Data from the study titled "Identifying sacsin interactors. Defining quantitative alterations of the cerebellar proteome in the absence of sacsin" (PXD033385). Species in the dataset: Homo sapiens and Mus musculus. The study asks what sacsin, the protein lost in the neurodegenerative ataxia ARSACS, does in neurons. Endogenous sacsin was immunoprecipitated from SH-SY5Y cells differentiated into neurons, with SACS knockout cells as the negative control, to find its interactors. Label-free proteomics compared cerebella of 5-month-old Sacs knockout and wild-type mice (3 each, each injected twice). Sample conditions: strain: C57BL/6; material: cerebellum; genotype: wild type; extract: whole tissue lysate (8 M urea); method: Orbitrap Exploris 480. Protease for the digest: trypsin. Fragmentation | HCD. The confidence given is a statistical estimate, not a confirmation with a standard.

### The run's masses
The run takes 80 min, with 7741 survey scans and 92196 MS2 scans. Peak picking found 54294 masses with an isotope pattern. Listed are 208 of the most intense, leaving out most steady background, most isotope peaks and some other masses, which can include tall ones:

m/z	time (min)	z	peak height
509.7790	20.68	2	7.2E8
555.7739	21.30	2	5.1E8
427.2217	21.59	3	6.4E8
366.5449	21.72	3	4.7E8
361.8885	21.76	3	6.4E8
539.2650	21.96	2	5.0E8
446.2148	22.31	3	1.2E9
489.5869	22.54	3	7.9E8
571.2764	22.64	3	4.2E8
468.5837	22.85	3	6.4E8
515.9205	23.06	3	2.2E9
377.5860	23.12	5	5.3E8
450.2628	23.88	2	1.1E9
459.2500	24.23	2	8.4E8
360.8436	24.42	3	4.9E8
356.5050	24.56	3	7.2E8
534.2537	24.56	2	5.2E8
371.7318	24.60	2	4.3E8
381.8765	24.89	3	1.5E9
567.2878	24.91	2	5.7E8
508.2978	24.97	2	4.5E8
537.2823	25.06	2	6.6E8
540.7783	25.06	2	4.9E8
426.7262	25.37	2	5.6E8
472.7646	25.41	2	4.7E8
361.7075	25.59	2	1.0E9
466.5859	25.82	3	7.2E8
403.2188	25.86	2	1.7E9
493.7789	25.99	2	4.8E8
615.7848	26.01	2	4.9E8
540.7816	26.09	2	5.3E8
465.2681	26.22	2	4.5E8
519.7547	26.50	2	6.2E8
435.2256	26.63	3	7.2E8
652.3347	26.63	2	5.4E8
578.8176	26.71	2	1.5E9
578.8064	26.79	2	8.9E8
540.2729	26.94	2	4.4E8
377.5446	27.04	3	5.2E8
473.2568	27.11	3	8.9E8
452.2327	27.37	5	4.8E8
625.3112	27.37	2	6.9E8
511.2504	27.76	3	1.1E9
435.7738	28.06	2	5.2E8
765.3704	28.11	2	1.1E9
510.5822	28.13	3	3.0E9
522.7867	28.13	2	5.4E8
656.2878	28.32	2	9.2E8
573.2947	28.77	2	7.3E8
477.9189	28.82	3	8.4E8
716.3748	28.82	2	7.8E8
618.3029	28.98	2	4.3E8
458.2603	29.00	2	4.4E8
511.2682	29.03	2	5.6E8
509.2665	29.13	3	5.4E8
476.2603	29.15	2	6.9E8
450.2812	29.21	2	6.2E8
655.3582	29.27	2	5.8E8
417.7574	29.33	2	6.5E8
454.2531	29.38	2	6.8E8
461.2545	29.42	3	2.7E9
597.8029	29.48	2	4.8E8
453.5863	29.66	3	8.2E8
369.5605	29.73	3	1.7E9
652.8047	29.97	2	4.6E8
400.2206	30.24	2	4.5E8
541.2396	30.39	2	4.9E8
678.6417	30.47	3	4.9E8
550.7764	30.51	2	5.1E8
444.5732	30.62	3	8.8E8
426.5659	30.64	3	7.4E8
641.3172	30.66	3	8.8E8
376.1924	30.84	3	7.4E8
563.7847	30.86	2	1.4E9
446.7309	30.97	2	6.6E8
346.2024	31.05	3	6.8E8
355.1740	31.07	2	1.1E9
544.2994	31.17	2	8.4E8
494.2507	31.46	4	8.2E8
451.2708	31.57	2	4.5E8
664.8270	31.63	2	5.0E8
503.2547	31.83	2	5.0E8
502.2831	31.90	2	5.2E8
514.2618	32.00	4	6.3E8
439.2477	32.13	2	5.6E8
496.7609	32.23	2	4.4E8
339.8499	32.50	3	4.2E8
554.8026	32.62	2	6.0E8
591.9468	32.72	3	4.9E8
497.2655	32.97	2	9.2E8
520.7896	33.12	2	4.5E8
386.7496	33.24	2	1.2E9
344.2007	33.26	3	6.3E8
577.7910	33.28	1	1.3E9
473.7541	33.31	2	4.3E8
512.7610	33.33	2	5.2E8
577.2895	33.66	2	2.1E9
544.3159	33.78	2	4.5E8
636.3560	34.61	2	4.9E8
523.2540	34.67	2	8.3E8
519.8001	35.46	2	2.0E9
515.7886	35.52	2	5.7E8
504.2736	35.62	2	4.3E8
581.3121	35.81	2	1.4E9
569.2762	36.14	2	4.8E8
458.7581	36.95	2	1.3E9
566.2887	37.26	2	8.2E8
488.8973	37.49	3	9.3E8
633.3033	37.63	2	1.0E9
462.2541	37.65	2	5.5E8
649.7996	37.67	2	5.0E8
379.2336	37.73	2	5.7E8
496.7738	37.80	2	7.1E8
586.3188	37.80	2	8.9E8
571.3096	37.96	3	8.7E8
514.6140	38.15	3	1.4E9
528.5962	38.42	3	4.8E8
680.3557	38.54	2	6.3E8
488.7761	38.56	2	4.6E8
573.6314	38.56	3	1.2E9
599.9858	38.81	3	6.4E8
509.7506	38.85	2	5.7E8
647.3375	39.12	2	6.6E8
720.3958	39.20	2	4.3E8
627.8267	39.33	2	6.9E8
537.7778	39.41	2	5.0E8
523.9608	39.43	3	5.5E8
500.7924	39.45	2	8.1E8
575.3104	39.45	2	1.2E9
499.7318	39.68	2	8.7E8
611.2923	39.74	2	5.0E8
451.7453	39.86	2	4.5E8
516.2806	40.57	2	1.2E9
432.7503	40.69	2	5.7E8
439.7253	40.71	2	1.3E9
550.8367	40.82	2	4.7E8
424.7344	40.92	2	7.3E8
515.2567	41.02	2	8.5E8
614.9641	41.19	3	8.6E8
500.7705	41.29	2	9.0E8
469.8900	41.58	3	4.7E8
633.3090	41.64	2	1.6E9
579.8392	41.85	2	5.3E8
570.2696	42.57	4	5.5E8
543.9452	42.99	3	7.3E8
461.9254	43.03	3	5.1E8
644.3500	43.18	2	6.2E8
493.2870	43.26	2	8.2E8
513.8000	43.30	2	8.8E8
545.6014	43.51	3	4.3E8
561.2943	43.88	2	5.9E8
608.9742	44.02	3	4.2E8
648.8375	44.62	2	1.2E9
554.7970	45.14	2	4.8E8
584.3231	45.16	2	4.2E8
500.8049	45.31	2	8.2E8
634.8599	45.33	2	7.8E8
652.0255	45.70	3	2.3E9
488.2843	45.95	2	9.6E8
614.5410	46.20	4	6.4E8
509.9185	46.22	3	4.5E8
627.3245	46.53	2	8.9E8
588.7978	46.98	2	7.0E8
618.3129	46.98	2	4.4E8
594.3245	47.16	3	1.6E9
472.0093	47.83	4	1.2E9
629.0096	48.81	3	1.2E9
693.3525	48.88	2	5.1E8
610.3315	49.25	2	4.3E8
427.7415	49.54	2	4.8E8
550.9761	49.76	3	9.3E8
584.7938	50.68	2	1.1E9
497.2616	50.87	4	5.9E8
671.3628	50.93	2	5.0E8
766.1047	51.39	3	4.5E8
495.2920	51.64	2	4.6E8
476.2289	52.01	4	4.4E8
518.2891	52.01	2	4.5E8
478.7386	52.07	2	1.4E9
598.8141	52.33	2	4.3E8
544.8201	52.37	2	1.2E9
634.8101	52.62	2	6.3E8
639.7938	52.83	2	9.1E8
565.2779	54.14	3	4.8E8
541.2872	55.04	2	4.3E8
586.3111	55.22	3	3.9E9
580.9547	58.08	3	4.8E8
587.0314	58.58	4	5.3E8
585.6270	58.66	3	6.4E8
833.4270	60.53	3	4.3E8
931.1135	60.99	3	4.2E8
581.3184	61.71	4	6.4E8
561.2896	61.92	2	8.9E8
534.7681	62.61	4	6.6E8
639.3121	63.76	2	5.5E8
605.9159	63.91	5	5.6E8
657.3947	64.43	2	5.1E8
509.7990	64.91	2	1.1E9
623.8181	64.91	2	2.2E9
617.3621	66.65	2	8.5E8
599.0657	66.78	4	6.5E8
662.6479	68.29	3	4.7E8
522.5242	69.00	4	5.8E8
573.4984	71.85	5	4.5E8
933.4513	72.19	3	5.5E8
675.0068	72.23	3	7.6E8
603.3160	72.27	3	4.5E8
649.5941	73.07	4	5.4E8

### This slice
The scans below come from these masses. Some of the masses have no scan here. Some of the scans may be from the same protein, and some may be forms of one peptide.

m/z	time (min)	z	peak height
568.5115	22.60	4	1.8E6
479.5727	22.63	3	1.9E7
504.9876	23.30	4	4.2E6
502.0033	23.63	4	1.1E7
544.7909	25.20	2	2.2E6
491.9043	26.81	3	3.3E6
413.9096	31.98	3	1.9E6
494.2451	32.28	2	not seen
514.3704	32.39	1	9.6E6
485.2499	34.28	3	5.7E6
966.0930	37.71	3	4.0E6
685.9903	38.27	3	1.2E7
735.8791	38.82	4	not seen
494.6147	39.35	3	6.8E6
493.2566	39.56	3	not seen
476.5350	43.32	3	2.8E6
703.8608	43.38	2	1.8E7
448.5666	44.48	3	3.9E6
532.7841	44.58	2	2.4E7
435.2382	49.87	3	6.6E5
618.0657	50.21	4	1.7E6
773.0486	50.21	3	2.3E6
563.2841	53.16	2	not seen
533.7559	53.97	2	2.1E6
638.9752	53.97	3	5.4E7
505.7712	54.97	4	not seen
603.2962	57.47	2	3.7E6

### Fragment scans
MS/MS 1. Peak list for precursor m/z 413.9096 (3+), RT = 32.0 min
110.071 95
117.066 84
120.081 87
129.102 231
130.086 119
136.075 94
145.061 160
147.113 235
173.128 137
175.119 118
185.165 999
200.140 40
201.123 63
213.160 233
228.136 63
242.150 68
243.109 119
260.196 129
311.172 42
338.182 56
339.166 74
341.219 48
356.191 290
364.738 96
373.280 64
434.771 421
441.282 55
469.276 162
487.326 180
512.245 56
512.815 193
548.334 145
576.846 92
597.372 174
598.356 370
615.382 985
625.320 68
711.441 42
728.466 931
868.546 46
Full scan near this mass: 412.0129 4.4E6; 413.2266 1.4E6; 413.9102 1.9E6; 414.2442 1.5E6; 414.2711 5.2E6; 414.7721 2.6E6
Fragment ions: 175.12 y1 +R, 434.77 y7²⁺, 512.82 y9²⁺ +GV, 548.33 y10²⁺ +A, 576.85 y11²⁺ +G, 145.06 b2 +SG, 117.07 a2
Possible sequences:
#1 SGAGVPEVVLRR (90%)
From: Nicastrin (Ncstn, P57716)
Probably co-isolated: VLQNIIK (2+), giving 147.11 y1, 213.16 b2, 260.20 y2, 341.22 b3, 373.28 y3, 487.33 y4, 615.38 y5, 728.47 y6

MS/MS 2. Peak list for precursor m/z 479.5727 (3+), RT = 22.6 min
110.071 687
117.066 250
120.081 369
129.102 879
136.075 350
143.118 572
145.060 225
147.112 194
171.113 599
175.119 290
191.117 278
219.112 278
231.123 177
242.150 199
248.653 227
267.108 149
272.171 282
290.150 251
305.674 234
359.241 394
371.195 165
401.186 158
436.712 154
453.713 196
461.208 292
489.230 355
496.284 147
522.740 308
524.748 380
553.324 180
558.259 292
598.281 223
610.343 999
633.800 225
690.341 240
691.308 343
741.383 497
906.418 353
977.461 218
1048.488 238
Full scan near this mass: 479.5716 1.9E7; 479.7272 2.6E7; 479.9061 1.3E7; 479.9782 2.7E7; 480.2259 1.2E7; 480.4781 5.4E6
Fragment ions: no ion series assigned
Possible sequences: no peptide assigned

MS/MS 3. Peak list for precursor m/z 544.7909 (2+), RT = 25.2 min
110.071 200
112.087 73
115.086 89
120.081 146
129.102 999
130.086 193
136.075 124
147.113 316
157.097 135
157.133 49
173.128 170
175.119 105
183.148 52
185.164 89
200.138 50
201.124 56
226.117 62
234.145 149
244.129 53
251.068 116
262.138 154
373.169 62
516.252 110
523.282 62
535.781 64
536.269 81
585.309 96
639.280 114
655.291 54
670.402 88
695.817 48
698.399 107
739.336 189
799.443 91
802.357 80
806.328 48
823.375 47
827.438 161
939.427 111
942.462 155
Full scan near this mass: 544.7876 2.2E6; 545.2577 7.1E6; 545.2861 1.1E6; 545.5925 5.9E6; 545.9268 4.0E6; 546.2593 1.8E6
Fragment ions: 147.11 y1 +K, 262.14 y2 +D, 585.31 b6, 698.40 b7 +I, 827.44 b8 +E, 942.46 b9 +D, 129.10 y1-H2O, 130.09 y1-NH3, 244.13 y2-H2O, 373.17 y3-H2O, 670.40 a7, 799.44 a8, 535.78 p-H2O²⁺, 536.27 p-NH3²⁺, 112.09 immonium R-NH3
Possible sequences:
#1 [Carbamyl]-GRGITGIEDK (25%)
From: Transketolase (Tkt, P40142), if the peptide is right

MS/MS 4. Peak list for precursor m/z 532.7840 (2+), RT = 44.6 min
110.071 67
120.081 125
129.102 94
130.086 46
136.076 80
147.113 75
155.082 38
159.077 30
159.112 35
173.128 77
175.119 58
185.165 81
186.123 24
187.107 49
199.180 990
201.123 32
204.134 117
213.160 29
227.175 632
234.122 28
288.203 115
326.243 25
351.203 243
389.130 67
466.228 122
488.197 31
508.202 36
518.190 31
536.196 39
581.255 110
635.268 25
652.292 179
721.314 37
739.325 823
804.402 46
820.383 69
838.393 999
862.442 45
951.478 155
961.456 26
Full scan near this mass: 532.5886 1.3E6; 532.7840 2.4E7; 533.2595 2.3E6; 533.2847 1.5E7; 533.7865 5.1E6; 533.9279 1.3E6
Fragment ions: 147.11 y1 +K, 204.13 y2 +G, 351.20 y3 +F, 466.23 y4 +D, 581.26 y5 +D, 652.29 y6 +A, 739.33 y7 +S, 838.39 y8 +V, 951.48 y9 +L, 227.18 b2 +LL, 326.24 b3 +V, 129.10 y1-H2O, 130.09 y1-NH3, 186.12 y2-H2O, 187.11 y2-NH3, 635.27 y6-NH3, 721.31 y7-H2O, 820.38 y8-H2O, 199.18 a2, 159.08 int SA, 185.17 int LV-CO, 213.16 int LV, 389.13 int SADD, 120.08 immonium F
Possible sequences:
#1 LLVSADDFGK (99%)
From: Echinoderm microtubule-associated protein-like 2 (Eml2, Q7TNG5)

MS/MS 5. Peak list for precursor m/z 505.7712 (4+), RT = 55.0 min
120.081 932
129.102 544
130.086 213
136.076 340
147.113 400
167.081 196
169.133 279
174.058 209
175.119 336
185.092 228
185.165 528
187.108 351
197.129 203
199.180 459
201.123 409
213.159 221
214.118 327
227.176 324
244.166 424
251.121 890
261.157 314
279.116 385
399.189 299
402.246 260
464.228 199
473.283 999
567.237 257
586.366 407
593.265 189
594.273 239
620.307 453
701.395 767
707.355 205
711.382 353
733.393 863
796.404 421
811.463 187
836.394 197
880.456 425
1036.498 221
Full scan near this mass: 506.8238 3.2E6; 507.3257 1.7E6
Fragment ions: 175.12 y1 +R, 402.25 y3 +NI, 473.28 y4 +A, 586.37 y5 +I, 701.40 y6 +D, 227.18 b2 +IL, 199.18 a2, 399.19 int PSVD, 567.24 int PPQED
Possible sequences:
#1 ILATPPQEDAPSVDIANIR (90%)
From: Transketolase (Tkt, P40142)

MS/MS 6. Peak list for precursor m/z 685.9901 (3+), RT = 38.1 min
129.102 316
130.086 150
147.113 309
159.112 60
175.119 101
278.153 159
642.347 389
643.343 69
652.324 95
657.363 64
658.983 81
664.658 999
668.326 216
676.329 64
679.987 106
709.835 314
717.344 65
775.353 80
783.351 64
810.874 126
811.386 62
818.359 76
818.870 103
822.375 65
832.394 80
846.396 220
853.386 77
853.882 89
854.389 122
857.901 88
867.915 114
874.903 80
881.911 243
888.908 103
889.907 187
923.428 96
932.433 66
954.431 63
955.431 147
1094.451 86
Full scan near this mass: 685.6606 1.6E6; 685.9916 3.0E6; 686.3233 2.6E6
Fragment ions: 147.11 y1 +K, 278.15 y2 +M, 652.32 b11²⁺, 709.84 b12²⁺ +D, 775.35 b13²⁺ +M, 810.87 b14²⁺ +A, 854.39 b15²⁺ +S, 889.91 b16²⁺ +A, 955.43 b17²⁺ +M, 129.10 y1-H2O, 130.09 y1-NH3, 679.99 p-H2O³⁺
Possible sequences:
#1 ARLAEQAERYDDMASAMK (60%)
#2 ARLAEQAERYDDM[Oxidation]AAAMK (30%)
From: 14-3-3 protein eta (Ywhah, P68510), if the peptide is right

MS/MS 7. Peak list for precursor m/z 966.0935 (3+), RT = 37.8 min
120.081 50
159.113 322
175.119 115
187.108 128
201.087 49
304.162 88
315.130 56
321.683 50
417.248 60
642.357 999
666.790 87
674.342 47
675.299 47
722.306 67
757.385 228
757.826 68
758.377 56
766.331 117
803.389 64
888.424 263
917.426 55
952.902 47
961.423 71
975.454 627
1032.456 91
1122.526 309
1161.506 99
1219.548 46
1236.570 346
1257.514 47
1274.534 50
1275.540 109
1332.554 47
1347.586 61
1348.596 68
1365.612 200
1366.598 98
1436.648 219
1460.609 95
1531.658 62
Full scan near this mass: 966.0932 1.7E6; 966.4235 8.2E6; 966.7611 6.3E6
Fragment ions: 175.12 y1 +R, 304.16 y2 +E, 417.25 y3 +L, 642.36 y5 +PQ, 321.68 y5²⁺, 757.39 y6 +D, 888.42 y7 +M, 975.45 y8 +S, 1122.53 y9 +F, 1236.57 y10 +N, 1365.61 y11 +E, 1436.65 y12 +A, 187.11 b2 +SV, 674.34 b7, 803.39 b8 +E, 917.43 b9 +N, 1032.46 b10 +D, 1161.51 b11 +E, 1275.54 b12 +N, 1332.55 b13 +G, 666.79 b13²⁺, 1460.61 b14 +Q, 1531.66 b15 +A, 766.33 b15²⁺, 961.42 b18²⁺ +ENF, 1219.55 y10-NH3, 1347.59 y11-H2O, 1348.60 y11-NH3, 1274.53 y22-H2O²⁺, 1257.51 b12-H2O, 722.31 b14-NH3²⁺, 757.83 b15-NH3²⁺, 952.90 b18-NH3²⁺, 159.11 a2, 201.09 int AE, 315.13 int AEN, 120.08 immonium F
Possible sequences:
#1 SVGSNKTENDENGQAENFSMDPQLER (99%)
From: Dynamin-3 (Dnm3, Q8BZ98)

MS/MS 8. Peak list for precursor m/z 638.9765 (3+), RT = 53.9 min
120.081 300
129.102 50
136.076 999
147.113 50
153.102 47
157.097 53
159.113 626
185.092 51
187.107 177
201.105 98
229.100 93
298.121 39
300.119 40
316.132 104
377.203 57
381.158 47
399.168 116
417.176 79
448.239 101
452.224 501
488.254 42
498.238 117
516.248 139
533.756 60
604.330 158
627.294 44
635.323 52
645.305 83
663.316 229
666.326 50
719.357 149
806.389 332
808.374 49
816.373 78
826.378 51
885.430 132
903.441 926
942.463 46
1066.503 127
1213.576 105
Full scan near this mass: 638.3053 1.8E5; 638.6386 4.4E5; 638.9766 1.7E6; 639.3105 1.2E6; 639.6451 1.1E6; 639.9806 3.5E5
Fragment ions: 147.11 y1 +K, 377.20 y3 +TE, 448.24 y4 +A, 604.33 y6 +GV, 719.36 y7 +D, 806.39 y8 +S, 903.44 y9 +P, 452.22 y9²⁺, 1066.50 y10 +Y, 533.76 y10²⁺, 1213.58 y11 +F, 187.11 b2 +SV, 129.10 y1-H2O, 885.43 y9-H2O, 159.11 a2, 157.10 int GV, 185.09 int PS, 201.11 int PM-CO, 229.10 int PM, 298.12 int PMS-H2O, 300.12 int PSD, 316.13 int PMS, 417.18 int PMST, 516.25 int PMSTV, 663.32 int PMSTVF, 120.08 immonium F, 136.08 immonium Y
Possible sequences:
#1 SVPMSTVFYPSDGVATEK (95%)
From: Transketolase (Tkt, P40142)

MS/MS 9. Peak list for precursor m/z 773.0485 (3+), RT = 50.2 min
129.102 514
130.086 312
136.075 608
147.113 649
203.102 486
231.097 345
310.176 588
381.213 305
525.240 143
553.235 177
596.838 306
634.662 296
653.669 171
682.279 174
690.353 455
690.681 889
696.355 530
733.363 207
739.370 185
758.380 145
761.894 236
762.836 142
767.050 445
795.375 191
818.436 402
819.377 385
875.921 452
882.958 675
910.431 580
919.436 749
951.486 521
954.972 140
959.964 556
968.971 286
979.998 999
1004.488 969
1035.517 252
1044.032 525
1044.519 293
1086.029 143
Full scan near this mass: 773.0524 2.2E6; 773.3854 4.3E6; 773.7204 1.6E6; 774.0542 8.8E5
Fragment ions: 147.11 y1 +K, 310.18 y2 +Y, 381.21 y3 +A, 596.84 y10²⁺, 761.89 y13²⁺ +SNE, 818.44 y14²⁺ +L, 882.96 y15²⁺ +E, 951.49 y16²⁺ +H, 980.00 y17²⁺ +G, 653.67 y17³⁺, 1044.03 y18²⁺ +Q, 696.36 y18³⁺, 739.37 y19³⁺ +E, 231.10 b2 +TE, 553.24 b5 +QGH, 682.28 b6 +E, 762.84 b13²⁺, 819.38 b14²⁺ +L, 875.92 b15²⁺ +L, 919.44 b16²⁺ +S, 968.97 b17²⁺ +V, 1004.49 b18²⁺ +A, 1086.03 b19²⁺ +Y, 129.10 y1-H2O, 130.09 y1-NH3, 1035.52 y18-NH3²⁺, 910.43 b16-H2O²⁺, 959.96 b17-H2O²⁺, 203.10 a2, 525.24 a5, 767.05 p-H2O³⁺, 136.08 immonium Y
Possible sequences:
#1 TEQGHELSNEERNLLSVAYK (99%)
From: 14-3-3 protein beta/alpha (Ywhab, Q9CQV8)

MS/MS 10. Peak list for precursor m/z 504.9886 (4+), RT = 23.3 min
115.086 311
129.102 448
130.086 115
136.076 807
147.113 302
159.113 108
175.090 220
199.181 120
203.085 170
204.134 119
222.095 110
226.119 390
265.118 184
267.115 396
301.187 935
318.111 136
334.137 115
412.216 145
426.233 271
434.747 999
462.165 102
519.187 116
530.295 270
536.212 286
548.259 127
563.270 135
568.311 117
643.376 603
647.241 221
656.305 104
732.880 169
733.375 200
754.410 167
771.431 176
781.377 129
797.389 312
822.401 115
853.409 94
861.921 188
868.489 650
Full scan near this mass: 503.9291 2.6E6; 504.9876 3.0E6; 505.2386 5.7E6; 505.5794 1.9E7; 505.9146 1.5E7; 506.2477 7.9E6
Fragment ions: 147.11 y1 +K, 732.88 y11²⁺, 797.39 y12²⁺ +E, 861.92 y13²⁺ +E, 129.10 y1-H2O, 130.09 y1-NH3, 853.41 y13-NH3²⁺, 267.12 a2, 136.08 immonium Y, 733.38 y11²⁺ 13C
Possible sequences:
#1 MYEEYQRQEEENIKK (90%)
From: Neurobeachin (Nbea, Q9EPN1)
Probably co-isolated: MADSGGQPQLTQPGK (3+), giving 203.09 b2, 204.13 y2, 301.19 y3, 318.11 b3, 462.17 b5, 519.19 b6, 530.30 y5, 643.38 y6, 647.24 b7, 771.43 y7, 868.49 y8

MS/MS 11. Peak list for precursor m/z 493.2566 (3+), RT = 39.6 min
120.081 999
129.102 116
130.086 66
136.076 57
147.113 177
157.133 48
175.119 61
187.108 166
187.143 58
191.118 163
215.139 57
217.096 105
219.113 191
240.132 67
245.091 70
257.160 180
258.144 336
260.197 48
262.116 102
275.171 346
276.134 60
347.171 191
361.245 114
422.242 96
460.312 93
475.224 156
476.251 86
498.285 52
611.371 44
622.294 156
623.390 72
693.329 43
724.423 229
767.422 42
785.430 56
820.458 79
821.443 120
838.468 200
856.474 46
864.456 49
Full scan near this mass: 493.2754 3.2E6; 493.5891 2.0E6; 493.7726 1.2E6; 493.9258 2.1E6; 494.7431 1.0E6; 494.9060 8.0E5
Fragment ions: 175.12 y1 +R, 475.22 y4 +GQD, 622.29 y5 +F, 693.33 y6 +A, 347.17 y6²⁺, 498.29 b4, 611.37 b5 +L, 785.43 b7 +SS, 856.47 b8 +A, 767.42 b7-H2O, 838.47 b8-H2O, 276.13 int AFG, 120.08 immonium F
Possible sequences:
#1 LRPMLSSAFGQDR (99%)
From: Calcium-binding protein 1 (CABP1, Q9NZU7, Homo sapiens)

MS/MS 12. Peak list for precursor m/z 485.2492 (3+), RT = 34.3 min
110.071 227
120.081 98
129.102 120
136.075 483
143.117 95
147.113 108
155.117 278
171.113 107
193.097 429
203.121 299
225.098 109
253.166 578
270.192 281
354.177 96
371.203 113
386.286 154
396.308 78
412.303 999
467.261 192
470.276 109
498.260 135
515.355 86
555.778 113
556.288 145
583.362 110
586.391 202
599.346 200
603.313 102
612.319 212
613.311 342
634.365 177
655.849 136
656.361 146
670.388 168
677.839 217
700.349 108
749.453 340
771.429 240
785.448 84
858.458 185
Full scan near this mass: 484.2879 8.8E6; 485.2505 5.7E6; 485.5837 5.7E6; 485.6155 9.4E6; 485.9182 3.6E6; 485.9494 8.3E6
Fragment ions: 634.37 y6, 771.43 y7 +H, 858.46 y8 +S, 498.26 y9²⁺ +H, 555.78 y10²⁺ +D, 612.32 y11²⁺ +L, 677.84 y12²⁺ +M, 603.31 y11-H2O²⁺, 203.12 a2, 110.07 immonium H, 120.08 immonium F
Possible sequences:
#1 VMLDHSHGLAAFR (99%)
From: Gamma-glutamylaminecyclotransferase (Ggact, Q923B0)
Probably co-isolated: RLESIATTLVSHK (3+), giving 147.11 y1, 270.19 b2, 371.20 y3, 470.28 y4, 670.39 b6, 785.45 y7

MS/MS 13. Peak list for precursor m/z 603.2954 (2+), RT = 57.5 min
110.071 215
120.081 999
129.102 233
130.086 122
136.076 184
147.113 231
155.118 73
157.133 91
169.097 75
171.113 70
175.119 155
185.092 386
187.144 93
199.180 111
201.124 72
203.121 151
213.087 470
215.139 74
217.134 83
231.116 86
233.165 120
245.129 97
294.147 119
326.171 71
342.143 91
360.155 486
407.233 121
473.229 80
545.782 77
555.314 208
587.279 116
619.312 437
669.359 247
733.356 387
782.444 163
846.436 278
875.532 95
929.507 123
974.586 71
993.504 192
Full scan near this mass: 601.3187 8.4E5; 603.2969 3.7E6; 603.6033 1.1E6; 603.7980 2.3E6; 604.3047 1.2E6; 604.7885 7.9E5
Fragment ions: 147.11 y1 +K, 294.15 y2 +M[Oxidation], 407.23 y3 +L, 619.31 y5 +PD, 733.36 y6 +N, 846.44 y7 +L, 993.50 y8 +F, 545.78 y9²⁺ +P, 213.09 b2 +DP, 360.16 b3 +F, 587.28 b5 +LN, 129.10 y1-H2O, 130.09 y1-NH3, 555.31 y5-CH4SO, 669.36 y6-CH4SO, 782.44 y7-CH4SO, 929.51 y8-CH4SO, 342.14 b3-H2O, 185.09 a2, 217.13 int PF-CO, 245.13 int PF, 326.17 int PDL, 120.08 immonium F
Possible sequences:
#1 DPFLNPDLM[Oxidation]K (99%)
From: Guanine nucleotide-binding protein G(I)/G(S)/G(O) subunit gamma-13 (Gng13, Q9JMF3)

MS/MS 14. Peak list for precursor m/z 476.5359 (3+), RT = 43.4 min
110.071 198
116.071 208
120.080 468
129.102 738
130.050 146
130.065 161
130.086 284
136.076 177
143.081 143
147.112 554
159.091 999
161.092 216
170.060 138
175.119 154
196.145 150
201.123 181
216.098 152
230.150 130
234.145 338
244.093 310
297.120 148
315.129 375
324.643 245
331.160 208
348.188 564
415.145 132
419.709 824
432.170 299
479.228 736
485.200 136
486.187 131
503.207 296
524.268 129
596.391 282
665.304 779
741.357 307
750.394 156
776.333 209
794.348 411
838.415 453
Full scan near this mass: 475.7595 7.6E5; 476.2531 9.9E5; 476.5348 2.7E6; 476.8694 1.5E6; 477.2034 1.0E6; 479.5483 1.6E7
Fragment ions: 147.11 y1 +K, 234.15 y2 +S, 348.19 y3 +N, 479.23 y4 +M, 665.30 y5 +W, 794.35 y6 +E, 432.17 b4, 503.21 b5 +A, 129.10 y1-H2O, 130.09 y1-NH3, 331.16 y3-NH3, 324.64 y5-NH3²⁺, 776.33 y6-H2O, 415.15 b4-NH3, 485.20 b5-H2O, 486.19 b5-NH3, 161.09 a2, 216.10 int TN, 244.09 int NE, 297.12 int NEA-H2O, 315.13 int NEA, 159.09 immonium W
Possible sequences:
#1 STNEAMEWMNSK (99%)
From: Heat shock 70 kDa protein 4 (Hspa4, Q61316)

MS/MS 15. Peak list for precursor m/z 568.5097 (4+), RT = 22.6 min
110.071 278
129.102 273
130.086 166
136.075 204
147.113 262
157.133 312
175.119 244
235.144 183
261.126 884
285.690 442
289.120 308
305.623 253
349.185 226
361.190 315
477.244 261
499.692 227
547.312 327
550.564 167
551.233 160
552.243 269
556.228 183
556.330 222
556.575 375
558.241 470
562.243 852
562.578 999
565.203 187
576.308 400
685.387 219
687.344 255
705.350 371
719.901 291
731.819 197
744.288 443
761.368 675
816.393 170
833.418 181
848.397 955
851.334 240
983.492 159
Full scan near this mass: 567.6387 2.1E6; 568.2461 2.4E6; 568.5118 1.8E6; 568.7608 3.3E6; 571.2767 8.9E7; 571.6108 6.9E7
Fragment ions: 147.11 y1 +K, 285.69 y5²⁺, 744.29 b12²⁺, 851.33 b14²⁺ +VD, 129.10 y1-H2O, 130.09 y1-NH3, 110.07 immonium H
Possible sequences:
#1 EREAENFHEDDDVDVRPAK (60%)
From: Nexilin (Nexn, Q7TPW1), if the peptide is right

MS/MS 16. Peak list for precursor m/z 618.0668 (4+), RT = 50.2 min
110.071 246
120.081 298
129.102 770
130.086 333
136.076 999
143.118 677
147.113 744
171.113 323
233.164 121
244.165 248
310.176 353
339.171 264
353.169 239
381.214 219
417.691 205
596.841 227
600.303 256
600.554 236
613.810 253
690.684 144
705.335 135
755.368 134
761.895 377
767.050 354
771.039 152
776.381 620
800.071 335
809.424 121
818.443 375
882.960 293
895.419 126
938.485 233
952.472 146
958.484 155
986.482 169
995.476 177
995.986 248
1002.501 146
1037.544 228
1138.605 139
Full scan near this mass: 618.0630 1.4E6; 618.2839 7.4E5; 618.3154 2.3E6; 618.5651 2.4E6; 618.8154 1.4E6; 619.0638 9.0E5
Relative to scan 9, the neutral mass is about 152.11 Da heavier. The two peak together, so the shorter may have broken off the longer in the ion source. Recurring here: that scan's y1, y2, y3, y10²⁺, y13²⁺, y14²⁺ and y15²⁺. Moved by the same mass, divided by the ion's charge: that scan's b5 to 705.34 (b7 here), b14²⁺ to 895.42 (b16²⁺ here), b16²⁺ to 995.48 (b18²⁺ here).
Fragment ions: 147.11 y1 +K, 310.18 y2 +Y, 381.21 y3 +A, 596.84 y10²⁺, 761.90 y13²⁺ +SNE, 818.44 y14²⁺ +L, 882.96 y15²⁺ +E, 767.05 y20³⁺, 800.07 y21³⁺ +V, 600.30 y21⁴⁺, 171.11 b2 +AV, 705.34 b7, 353.17 b7²⁺, 417.69 b8²⁺ +E, 895.42 b16²⁺, 995.48 b18²⁺ +LS, 129.10 y1-H2O, 130.09 y1-NH3, 809.42 y14-H2O²⁺, 986.48 b18-H2O²⁺, 143.12 a2, 613.81 p-NH3⁴⁺, 110.07 immonium H, 136.08 immonium Y, 600.55 y21⁴⁺ 13C, 995.99 b18²⁺ 13C
Possible sequences:
#1 AVT[Dehydrated]EQGHELSNEERNLLSVAYK (60%)
#2 AVTE[Dehydrated]QGHELSNEERNLLSVAYK (20%)
From: 14-3-3 protein beta/alpha (Ywhab, Q9CQV8)

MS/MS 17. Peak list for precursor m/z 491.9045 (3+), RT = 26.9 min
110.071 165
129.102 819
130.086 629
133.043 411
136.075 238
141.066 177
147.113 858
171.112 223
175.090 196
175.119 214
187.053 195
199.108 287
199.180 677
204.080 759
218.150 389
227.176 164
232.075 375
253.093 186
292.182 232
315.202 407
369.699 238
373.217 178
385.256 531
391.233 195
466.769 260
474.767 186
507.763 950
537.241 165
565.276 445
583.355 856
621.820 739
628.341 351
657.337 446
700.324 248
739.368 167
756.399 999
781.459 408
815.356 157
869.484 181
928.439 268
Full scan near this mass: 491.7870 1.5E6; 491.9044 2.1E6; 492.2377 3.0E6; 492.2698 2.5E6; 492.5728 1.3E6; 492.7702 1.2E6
Fragment ions: 147.11 y1 +K, 218.15 y2 +A, 315.20 y3 +P, 507.76 y9²⁺, 565.28 y10²⁺ +D, 621.82 y11²⁺ +L, 657.34 y12²⁺ +A, 232.08 b2 +C[Carbamidomethyl]A, 129.10 y1-H2O, 130.09 y1-NH3, 133.04 a1, 204.08 a2
Possible sequences:
#1 C[Carbamidomethyl]ALDLRDGEEPAK (99%)
From: Arylsulfatase B (Arsb, P50429)
Probably co-isolated: IIQQDPLR (2+), giving 175.12 y1, 227.18 b2, 385.26 y3, 628.34 y5, 756.40 y6, 869.48 y7

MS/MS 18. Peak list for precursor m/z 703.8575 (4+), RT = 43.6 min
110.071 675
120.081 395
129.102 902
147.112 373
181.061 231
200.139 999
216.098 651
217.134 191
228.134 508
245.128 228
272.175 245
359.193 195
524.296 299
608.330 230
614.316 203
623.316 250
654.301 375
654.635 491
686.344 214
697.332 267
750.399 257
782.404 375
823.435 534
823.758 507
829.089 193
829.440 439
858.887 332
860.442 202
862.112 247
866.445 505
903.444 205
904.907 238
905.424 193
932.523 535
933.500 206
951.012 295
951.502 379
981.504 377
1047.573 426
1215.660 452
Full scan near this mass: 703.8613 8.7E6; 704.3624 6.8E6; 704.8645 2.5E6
Fragment ions: 147.11 y1 +K, 750.40 y7, 1047.57 y10 +PSI, 524.30 y10²⁺, 1215.66 y12 +PA, 608.33 y12²⁺, 951.01 y18²⁺, 823.44 y23³⁺, 866.45 y24³⁺ +E, 216.10 b2 +SQ, 129.10 y1-H2O, 359.19 y3-NH3, 932.52 y9-H2O, 933.50 y9-NH3, 110.07 immonium H
Possible sequences:
#1 SQESLTEHPSEMLKPAPSISSISQTK (90%)
From: Neurobeachin (Nbea, Q9EPN1)

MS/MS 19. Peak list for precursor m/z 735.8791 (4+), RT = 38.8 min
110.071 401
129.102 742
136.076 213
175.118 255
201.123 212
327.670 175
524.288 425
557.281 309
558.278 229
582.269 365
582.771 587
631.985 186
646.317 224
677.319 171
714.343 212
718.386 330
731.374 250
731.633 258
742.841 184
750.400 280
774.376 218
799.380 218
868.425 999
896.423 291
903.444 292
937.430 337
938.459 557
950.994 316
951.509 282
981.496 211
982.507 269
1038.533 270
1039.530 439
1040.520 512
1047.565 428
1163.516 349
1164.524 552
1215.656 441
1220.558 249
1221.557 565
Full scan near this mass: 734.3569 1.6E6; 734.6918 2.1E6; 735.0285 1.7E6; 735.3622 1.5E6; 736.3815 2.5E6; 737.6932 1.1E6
Relative to scan 18, the neutral mass is about 128.09 Da heavier. Recurring here: scan 18's y7, y10, y10²⁺, y12 and y18²⁺.
Fragment ions: 750.40 y7, 1047.57 y10 +PSI, 524.29 y10²⁺, 1215.66 y12 +PA, 950.99 y18²⁺, 903.44 b8, 677.32 b12²⁺, 742.84 b13²⁺ +M, 799.38 b14²⁺ +L, 631.99 b17³⁺ +KPA, 1039.53 b19²⁺ +PS, 129.10 y1-H2O, 938.46 b17-H2O²⁺, 731.37 p-H2O⁴⁺, 731.63 p-NH3⁴⁺, 110.07 immonium H
Possible sequences:
#1 KSQESLTEHPSEMLKPAPSISSISQTK (90%)
From: Neurobeachin (Nbea, Q9EPN1)

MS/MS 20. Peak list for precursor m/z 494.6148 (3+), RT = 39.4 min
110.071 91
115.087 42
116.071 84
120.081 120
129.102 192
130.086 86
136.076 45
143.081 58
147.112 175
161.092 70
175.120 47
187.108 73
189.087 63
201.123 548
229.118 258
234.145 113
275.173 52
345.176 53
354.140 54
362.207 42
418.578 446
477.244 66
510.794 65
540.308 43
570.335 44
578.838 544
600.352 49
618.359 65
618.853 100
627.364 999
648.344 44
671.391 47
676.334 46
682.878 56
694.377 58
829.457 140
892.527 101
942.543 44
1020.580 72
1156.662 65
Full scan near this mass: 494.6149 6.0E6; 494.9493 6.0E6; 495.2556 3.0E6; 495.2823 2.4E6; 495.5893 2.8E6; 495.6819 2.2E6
Fragment ions: 147.11 y1 +K, 234.15 y2 +S, 362.21 y3 +Q, 1156.66 y10, 578.84 y10²⁺, 627.36 y11²⁺ +P, 418.58 y11³⁺, 229.12 b2 +VE, 129.10 y1-H2O, 130.09 y1-NH3, 345.18 y3-NH3, 618.36 y11-H2O²⁺, 618.85 y11-NH3²⁺, 682.88 y12-H2O²⁺, 201.12 a2, 187.11 int SV
Possible sequences:
#1 VEPPLRSVLEQSK (90%)
From: Heat shock 70 kDa protein 4 (Hspa4, Q61316)

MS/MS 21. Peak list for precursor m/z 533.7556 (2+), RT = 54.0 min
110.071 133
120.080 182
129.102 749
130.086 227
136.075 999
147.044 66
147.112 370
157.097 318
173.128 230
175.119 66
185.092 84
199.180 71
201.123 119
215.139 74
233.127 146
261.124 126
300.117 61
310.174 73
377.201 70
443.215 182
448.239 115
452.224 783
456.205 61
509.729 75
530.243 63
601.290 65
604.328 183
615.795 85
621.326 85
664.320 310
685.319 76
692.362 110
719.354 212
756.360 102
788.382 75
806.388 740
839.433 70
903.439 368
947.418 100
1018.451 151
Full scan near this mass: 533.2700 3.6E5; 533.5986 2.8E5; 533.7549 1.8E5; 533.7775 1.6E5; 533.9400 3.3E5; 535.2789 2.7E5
Against scan 8, the neutral mass is about 848.41 Da lighter. The two peak together, so the shorter may have broken off the longer in the ion source. Recurring here: scan 8's y1, y3, y4, y6, y7, y8, y9 and y9²⁺.
Fragment ions: 147.11 y1 +K, 377.20 y3 +TE, 448.24 y4 +A, 604.33 y6 +GV, 719.35 y7 +D, 806.39 y8 +S, 903.44 y9 +P, 452.22 y9²⁺, 261.12 b2 +YP, 129.10 y1-H2O, 130.09 y1-NH3, 788.38 y8-H2O, 443.22 y9-H2O²⁺, 233.13 a2, 157.10 int GV, 185.09 int PS, 300.12 int PSD, 456.21 int PSDGV, 136.08 immonium Y
Possible sequences:
#1 YPSDGVATEK (99%)
From: Transketolase (Tkt, P40142)

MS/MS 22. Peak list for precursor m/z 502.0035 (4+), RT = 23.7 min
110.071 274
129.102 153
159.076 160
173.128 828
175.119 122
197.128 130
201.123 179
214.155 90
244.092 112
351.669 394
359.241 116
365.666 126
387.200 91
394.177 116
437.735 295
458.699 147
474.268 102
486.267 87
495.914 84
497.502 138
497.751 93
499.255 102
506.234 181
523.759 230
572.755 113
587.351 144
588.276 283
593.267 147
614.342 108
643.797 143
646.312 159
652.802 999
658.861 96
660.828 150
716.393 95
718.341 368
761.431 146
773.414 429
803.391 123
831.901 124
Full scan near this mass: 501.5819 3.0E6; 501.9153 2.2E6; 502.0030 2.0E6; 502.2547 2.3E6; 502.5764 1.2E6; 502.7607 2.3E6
Fragment ions: 660.83 y12²⁺, 718.34 y13²⁺ +D, 803.39 y15²⁺ +GL, 831.90 y16²⁺ +G, 129.10 y1-H2O, 214.16 a2, 497.50 p-H2O⁴⁺, 497.75 p-NH3⁴⁺
Possible sequences:
#1 QLTGGLDAERASTEADRSK (60%)
From: Eukaryotic translation initiation factor 4 gamma 3 (Eif4g3, Q80XI3), if the peptide is right

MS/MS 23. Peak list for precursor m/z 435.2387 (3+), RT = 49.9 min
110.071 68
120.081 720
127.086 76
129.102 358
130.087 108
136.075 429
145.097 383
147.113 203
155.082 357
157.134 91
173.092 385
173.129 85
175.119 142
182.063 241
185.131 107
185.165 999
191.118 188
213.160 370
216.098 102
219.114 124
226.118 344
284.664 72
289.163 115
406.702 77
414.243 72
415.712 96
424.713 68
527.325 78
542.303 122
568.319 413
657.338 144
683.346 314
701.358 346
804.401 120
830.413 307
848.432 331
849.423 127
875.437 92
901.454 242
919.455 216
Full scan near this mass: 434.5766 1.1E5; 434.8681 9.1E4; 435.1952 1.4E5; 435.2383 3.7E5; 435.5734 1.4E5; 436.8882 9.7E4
Fragment ions: 175.12 y1 +R, 289.16 y3 +GG, 701.36 y7, 848.43 y8 +F, 424.71 y8²⁺, 919.46 y9 +A, 213.16 b2 +VL, 568.32 y6-H2O, 284.66 y6-H2O²⁺, 683.35 y7-H2O, 830.41 y8-H2O, 415.71 y8-H2O²⁺, 901.45 y9-H2O, 185.17 a2, 145.10 int AT-CO, 155.08 int AT-H2O, 157.13 int LA-CO, 173.09 int AT, 185.13 int LA, 191.12 int AF-CO, 219.11 int AF, 120.08 immonium F
Possible sequences:
#1 VLATAFDT[Dehydrated]TLGGR (40%)
#2 VLATAFDTT[Dehydrated]LGGR (40%)
#3 VLATAFD[Dehydrated]TTLGGR (10%)
From: Heat shock 70 kDa protein 4 (Hspa4, Q61316)

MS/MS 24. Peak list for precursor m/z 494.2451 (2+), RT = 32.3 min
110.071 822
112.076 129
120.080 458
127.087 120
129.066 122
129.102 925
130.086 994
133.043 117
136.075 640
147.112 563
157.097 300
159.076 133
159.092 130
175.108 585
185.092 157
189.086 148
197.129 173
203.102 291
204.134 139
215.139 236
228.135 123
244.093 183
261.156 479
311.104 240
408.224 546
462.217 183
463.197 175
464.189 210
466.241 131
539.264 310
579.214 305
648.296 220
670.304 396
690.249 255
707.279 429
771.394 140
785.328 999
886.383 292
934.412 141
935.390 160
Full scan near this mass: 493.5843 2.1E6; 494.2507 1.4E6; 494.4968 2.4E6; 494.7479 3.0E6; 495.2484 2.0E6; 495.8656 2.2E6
Fragment ions: no ion series assigned
Possible sequences: not identified

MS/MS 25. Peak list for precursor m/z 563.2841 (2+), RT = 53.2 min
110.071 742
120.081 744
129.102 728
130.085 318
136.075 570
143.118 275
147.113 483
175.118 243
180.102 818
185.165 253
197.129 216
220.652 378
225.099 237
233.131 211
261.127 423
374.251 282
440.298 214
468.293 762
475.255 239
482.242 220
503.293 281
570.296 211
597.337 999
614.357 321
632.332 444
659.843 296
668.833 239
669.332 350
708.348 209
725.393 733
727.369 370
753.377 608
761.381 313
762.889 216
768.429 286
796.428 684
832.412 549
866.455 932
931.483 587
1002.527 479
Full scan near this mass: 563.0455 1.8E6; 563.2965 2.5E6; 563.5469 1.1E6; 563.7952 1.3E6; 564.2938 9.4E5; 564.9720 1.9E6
Fragment ions: no ion series assigned
Possible sequences: no confident match

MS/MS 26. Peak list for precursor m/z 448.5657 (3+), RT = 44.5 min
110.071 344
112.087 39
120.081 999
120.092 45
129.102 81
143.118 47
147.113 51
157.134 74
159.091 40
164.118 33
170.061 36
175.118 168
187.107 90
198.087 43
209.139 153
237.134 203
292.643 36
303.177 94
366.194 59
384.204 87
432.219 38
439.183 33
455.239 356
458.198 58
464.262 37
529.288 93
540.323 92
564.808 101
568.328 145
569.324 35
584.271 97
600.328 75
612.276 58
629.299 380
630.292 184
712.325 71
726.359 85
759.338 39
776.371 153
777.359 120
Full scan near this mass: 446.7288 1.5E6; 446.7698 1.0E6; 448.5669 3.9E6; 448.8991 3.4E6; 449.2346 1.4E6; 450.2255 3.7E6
Fragment ions: 175.12 y1 +R, 303.18 y2 +Q, 432.22 y3 +E, 629.30 y5 +NT[Dehydrated], 776.37 y6 +F, 237.13 b2 +HV, 384.20 b3 +F, 455.24 b4 +A, 568.33 b5 +L, 612.28 y5-NH3, 759.34 y6-NH3, 366.19 b3-H2O, 209.14 a2, 198.09 int NT[Dehydrated], 110.07 immonium H, 112.09 immonium R-NH3, 120.08 immonium F
Possible sequences:
#1 HVFALFNT[Dehydrated]EQR (65%)
#2 HVFAIFNT[Dehydrated]EQR (25%)
From: Dynamin-3 (Dnm3, Q8BZ98) (or a close relative)

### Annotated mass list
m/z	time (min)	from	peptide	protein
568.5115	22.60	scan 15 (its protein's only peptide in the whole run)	EREAENFHEDDDVDVRPAK (uncertain)	Nexn, if the peptide is right (rests on one peptide)
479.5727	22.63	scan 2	unknown	-
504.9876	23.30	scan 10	MYEEYQRQEEENIKK	Nbea
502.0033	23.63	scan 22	QLTGGLDAERASTEADRSK (uncertain)	Eif4g3, if the peptide is right
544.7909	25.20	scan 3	[Carbamyl]-GRGITGIEDK (only a guess)	Tkt, if the peptide is right
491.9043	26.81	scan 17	C[Carbamidomethyl]ALDLRDGEEPAK	Arsb
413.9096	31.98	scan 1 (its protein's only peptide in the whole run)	SGAGVPEVVLRR	Ncstn (rests on one peptide)
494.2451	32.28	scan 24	unknown	-
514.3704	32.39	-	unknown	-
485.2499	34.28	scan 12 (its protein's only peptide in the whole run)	VMLDHSHGLAAFR	Ggact (rests on one peptide)
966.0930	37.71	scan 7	SVGSNKTENDENGQAENFSMDPQLER	Dnm3
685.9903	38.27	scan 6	ARLAEQAERYDDMASAMK (uncertain)	Ywhah, if the peptide is right
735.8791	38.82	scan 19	KSQESLTEHPSEMLKPAPSISSISQTK	Nbea
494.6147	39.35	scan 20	VEPPLRSVLEQSK	Hspa4
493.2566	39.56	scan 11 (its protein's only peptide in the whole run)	LRPMLSSAFGQDR	CABP1 (rests on one peptide)
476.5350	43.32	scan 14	STNEAMEWMNSK	Hspa4
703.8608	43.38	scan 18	SQESLTEHPSEMLKPAPSISSISQTK	Nbea
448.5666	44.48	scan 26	HVFALFNT[Dehydrated]EQR (I or L uncertain)	Dnm3 (or a close relative)
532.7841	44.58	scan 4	LLVSADDFGK	Eml2
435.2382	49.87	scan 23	VLATAFDT[Dehydrated]TLGGR (site uncertain)	Hspa4
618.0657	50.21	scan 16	AVT[Dehydrated]EQGHELSNEERNLLSVAYK (site uncertain)	Ywhab
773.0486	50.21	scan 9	TEQGHELSNEERNLLSVAYK	Ywhab
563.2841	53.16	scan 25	unknown	-
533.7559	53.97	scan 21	YPSDGVATEK	Tkt
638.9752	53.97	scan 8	SVPMSTVFYPSDGVATEK	Tkt
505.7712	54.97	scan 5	ILATPPQEDAPSVDIANIR	Tkt
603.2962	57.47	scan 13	DPFLNPDLM[Oxidation]K	Gng13

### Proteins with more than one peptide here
- Scans 5, 8 and 21: 3 peptides of Transketolase (Tkt, P40142). These scans cover residues 284-302 and 439-456 of its 623 residues. Scan 3 may belong here too.
- Scans 7 and 26: 2 peptides of Dynamin-3 (Dnm3, Q8BZ98). These scans cover residues 580-590 and 626-651 of its 863 residues. 1 of the peptides could also come from a close relative.
- Scans 9 and 16: 2 peptides of 14-3-3 protein beta/alpha (Ywhab, Q9CQV8). These scans cover residues 30-51 of its 246 residues.
- Scans 10, 18 and 19: 3 peptides of Neurobeachin (Nbea, Q9EPN1). These scans cover residues 951-965 and 1703-1729 of its 2936 residues.
- Scans 14, 20 and 23: 3 peptides of Heat shock 70 kDa protein 4 (Hspa4, Q61316). These scans cover residues 222-234, 317-329 and 738-749 of its 841 residues.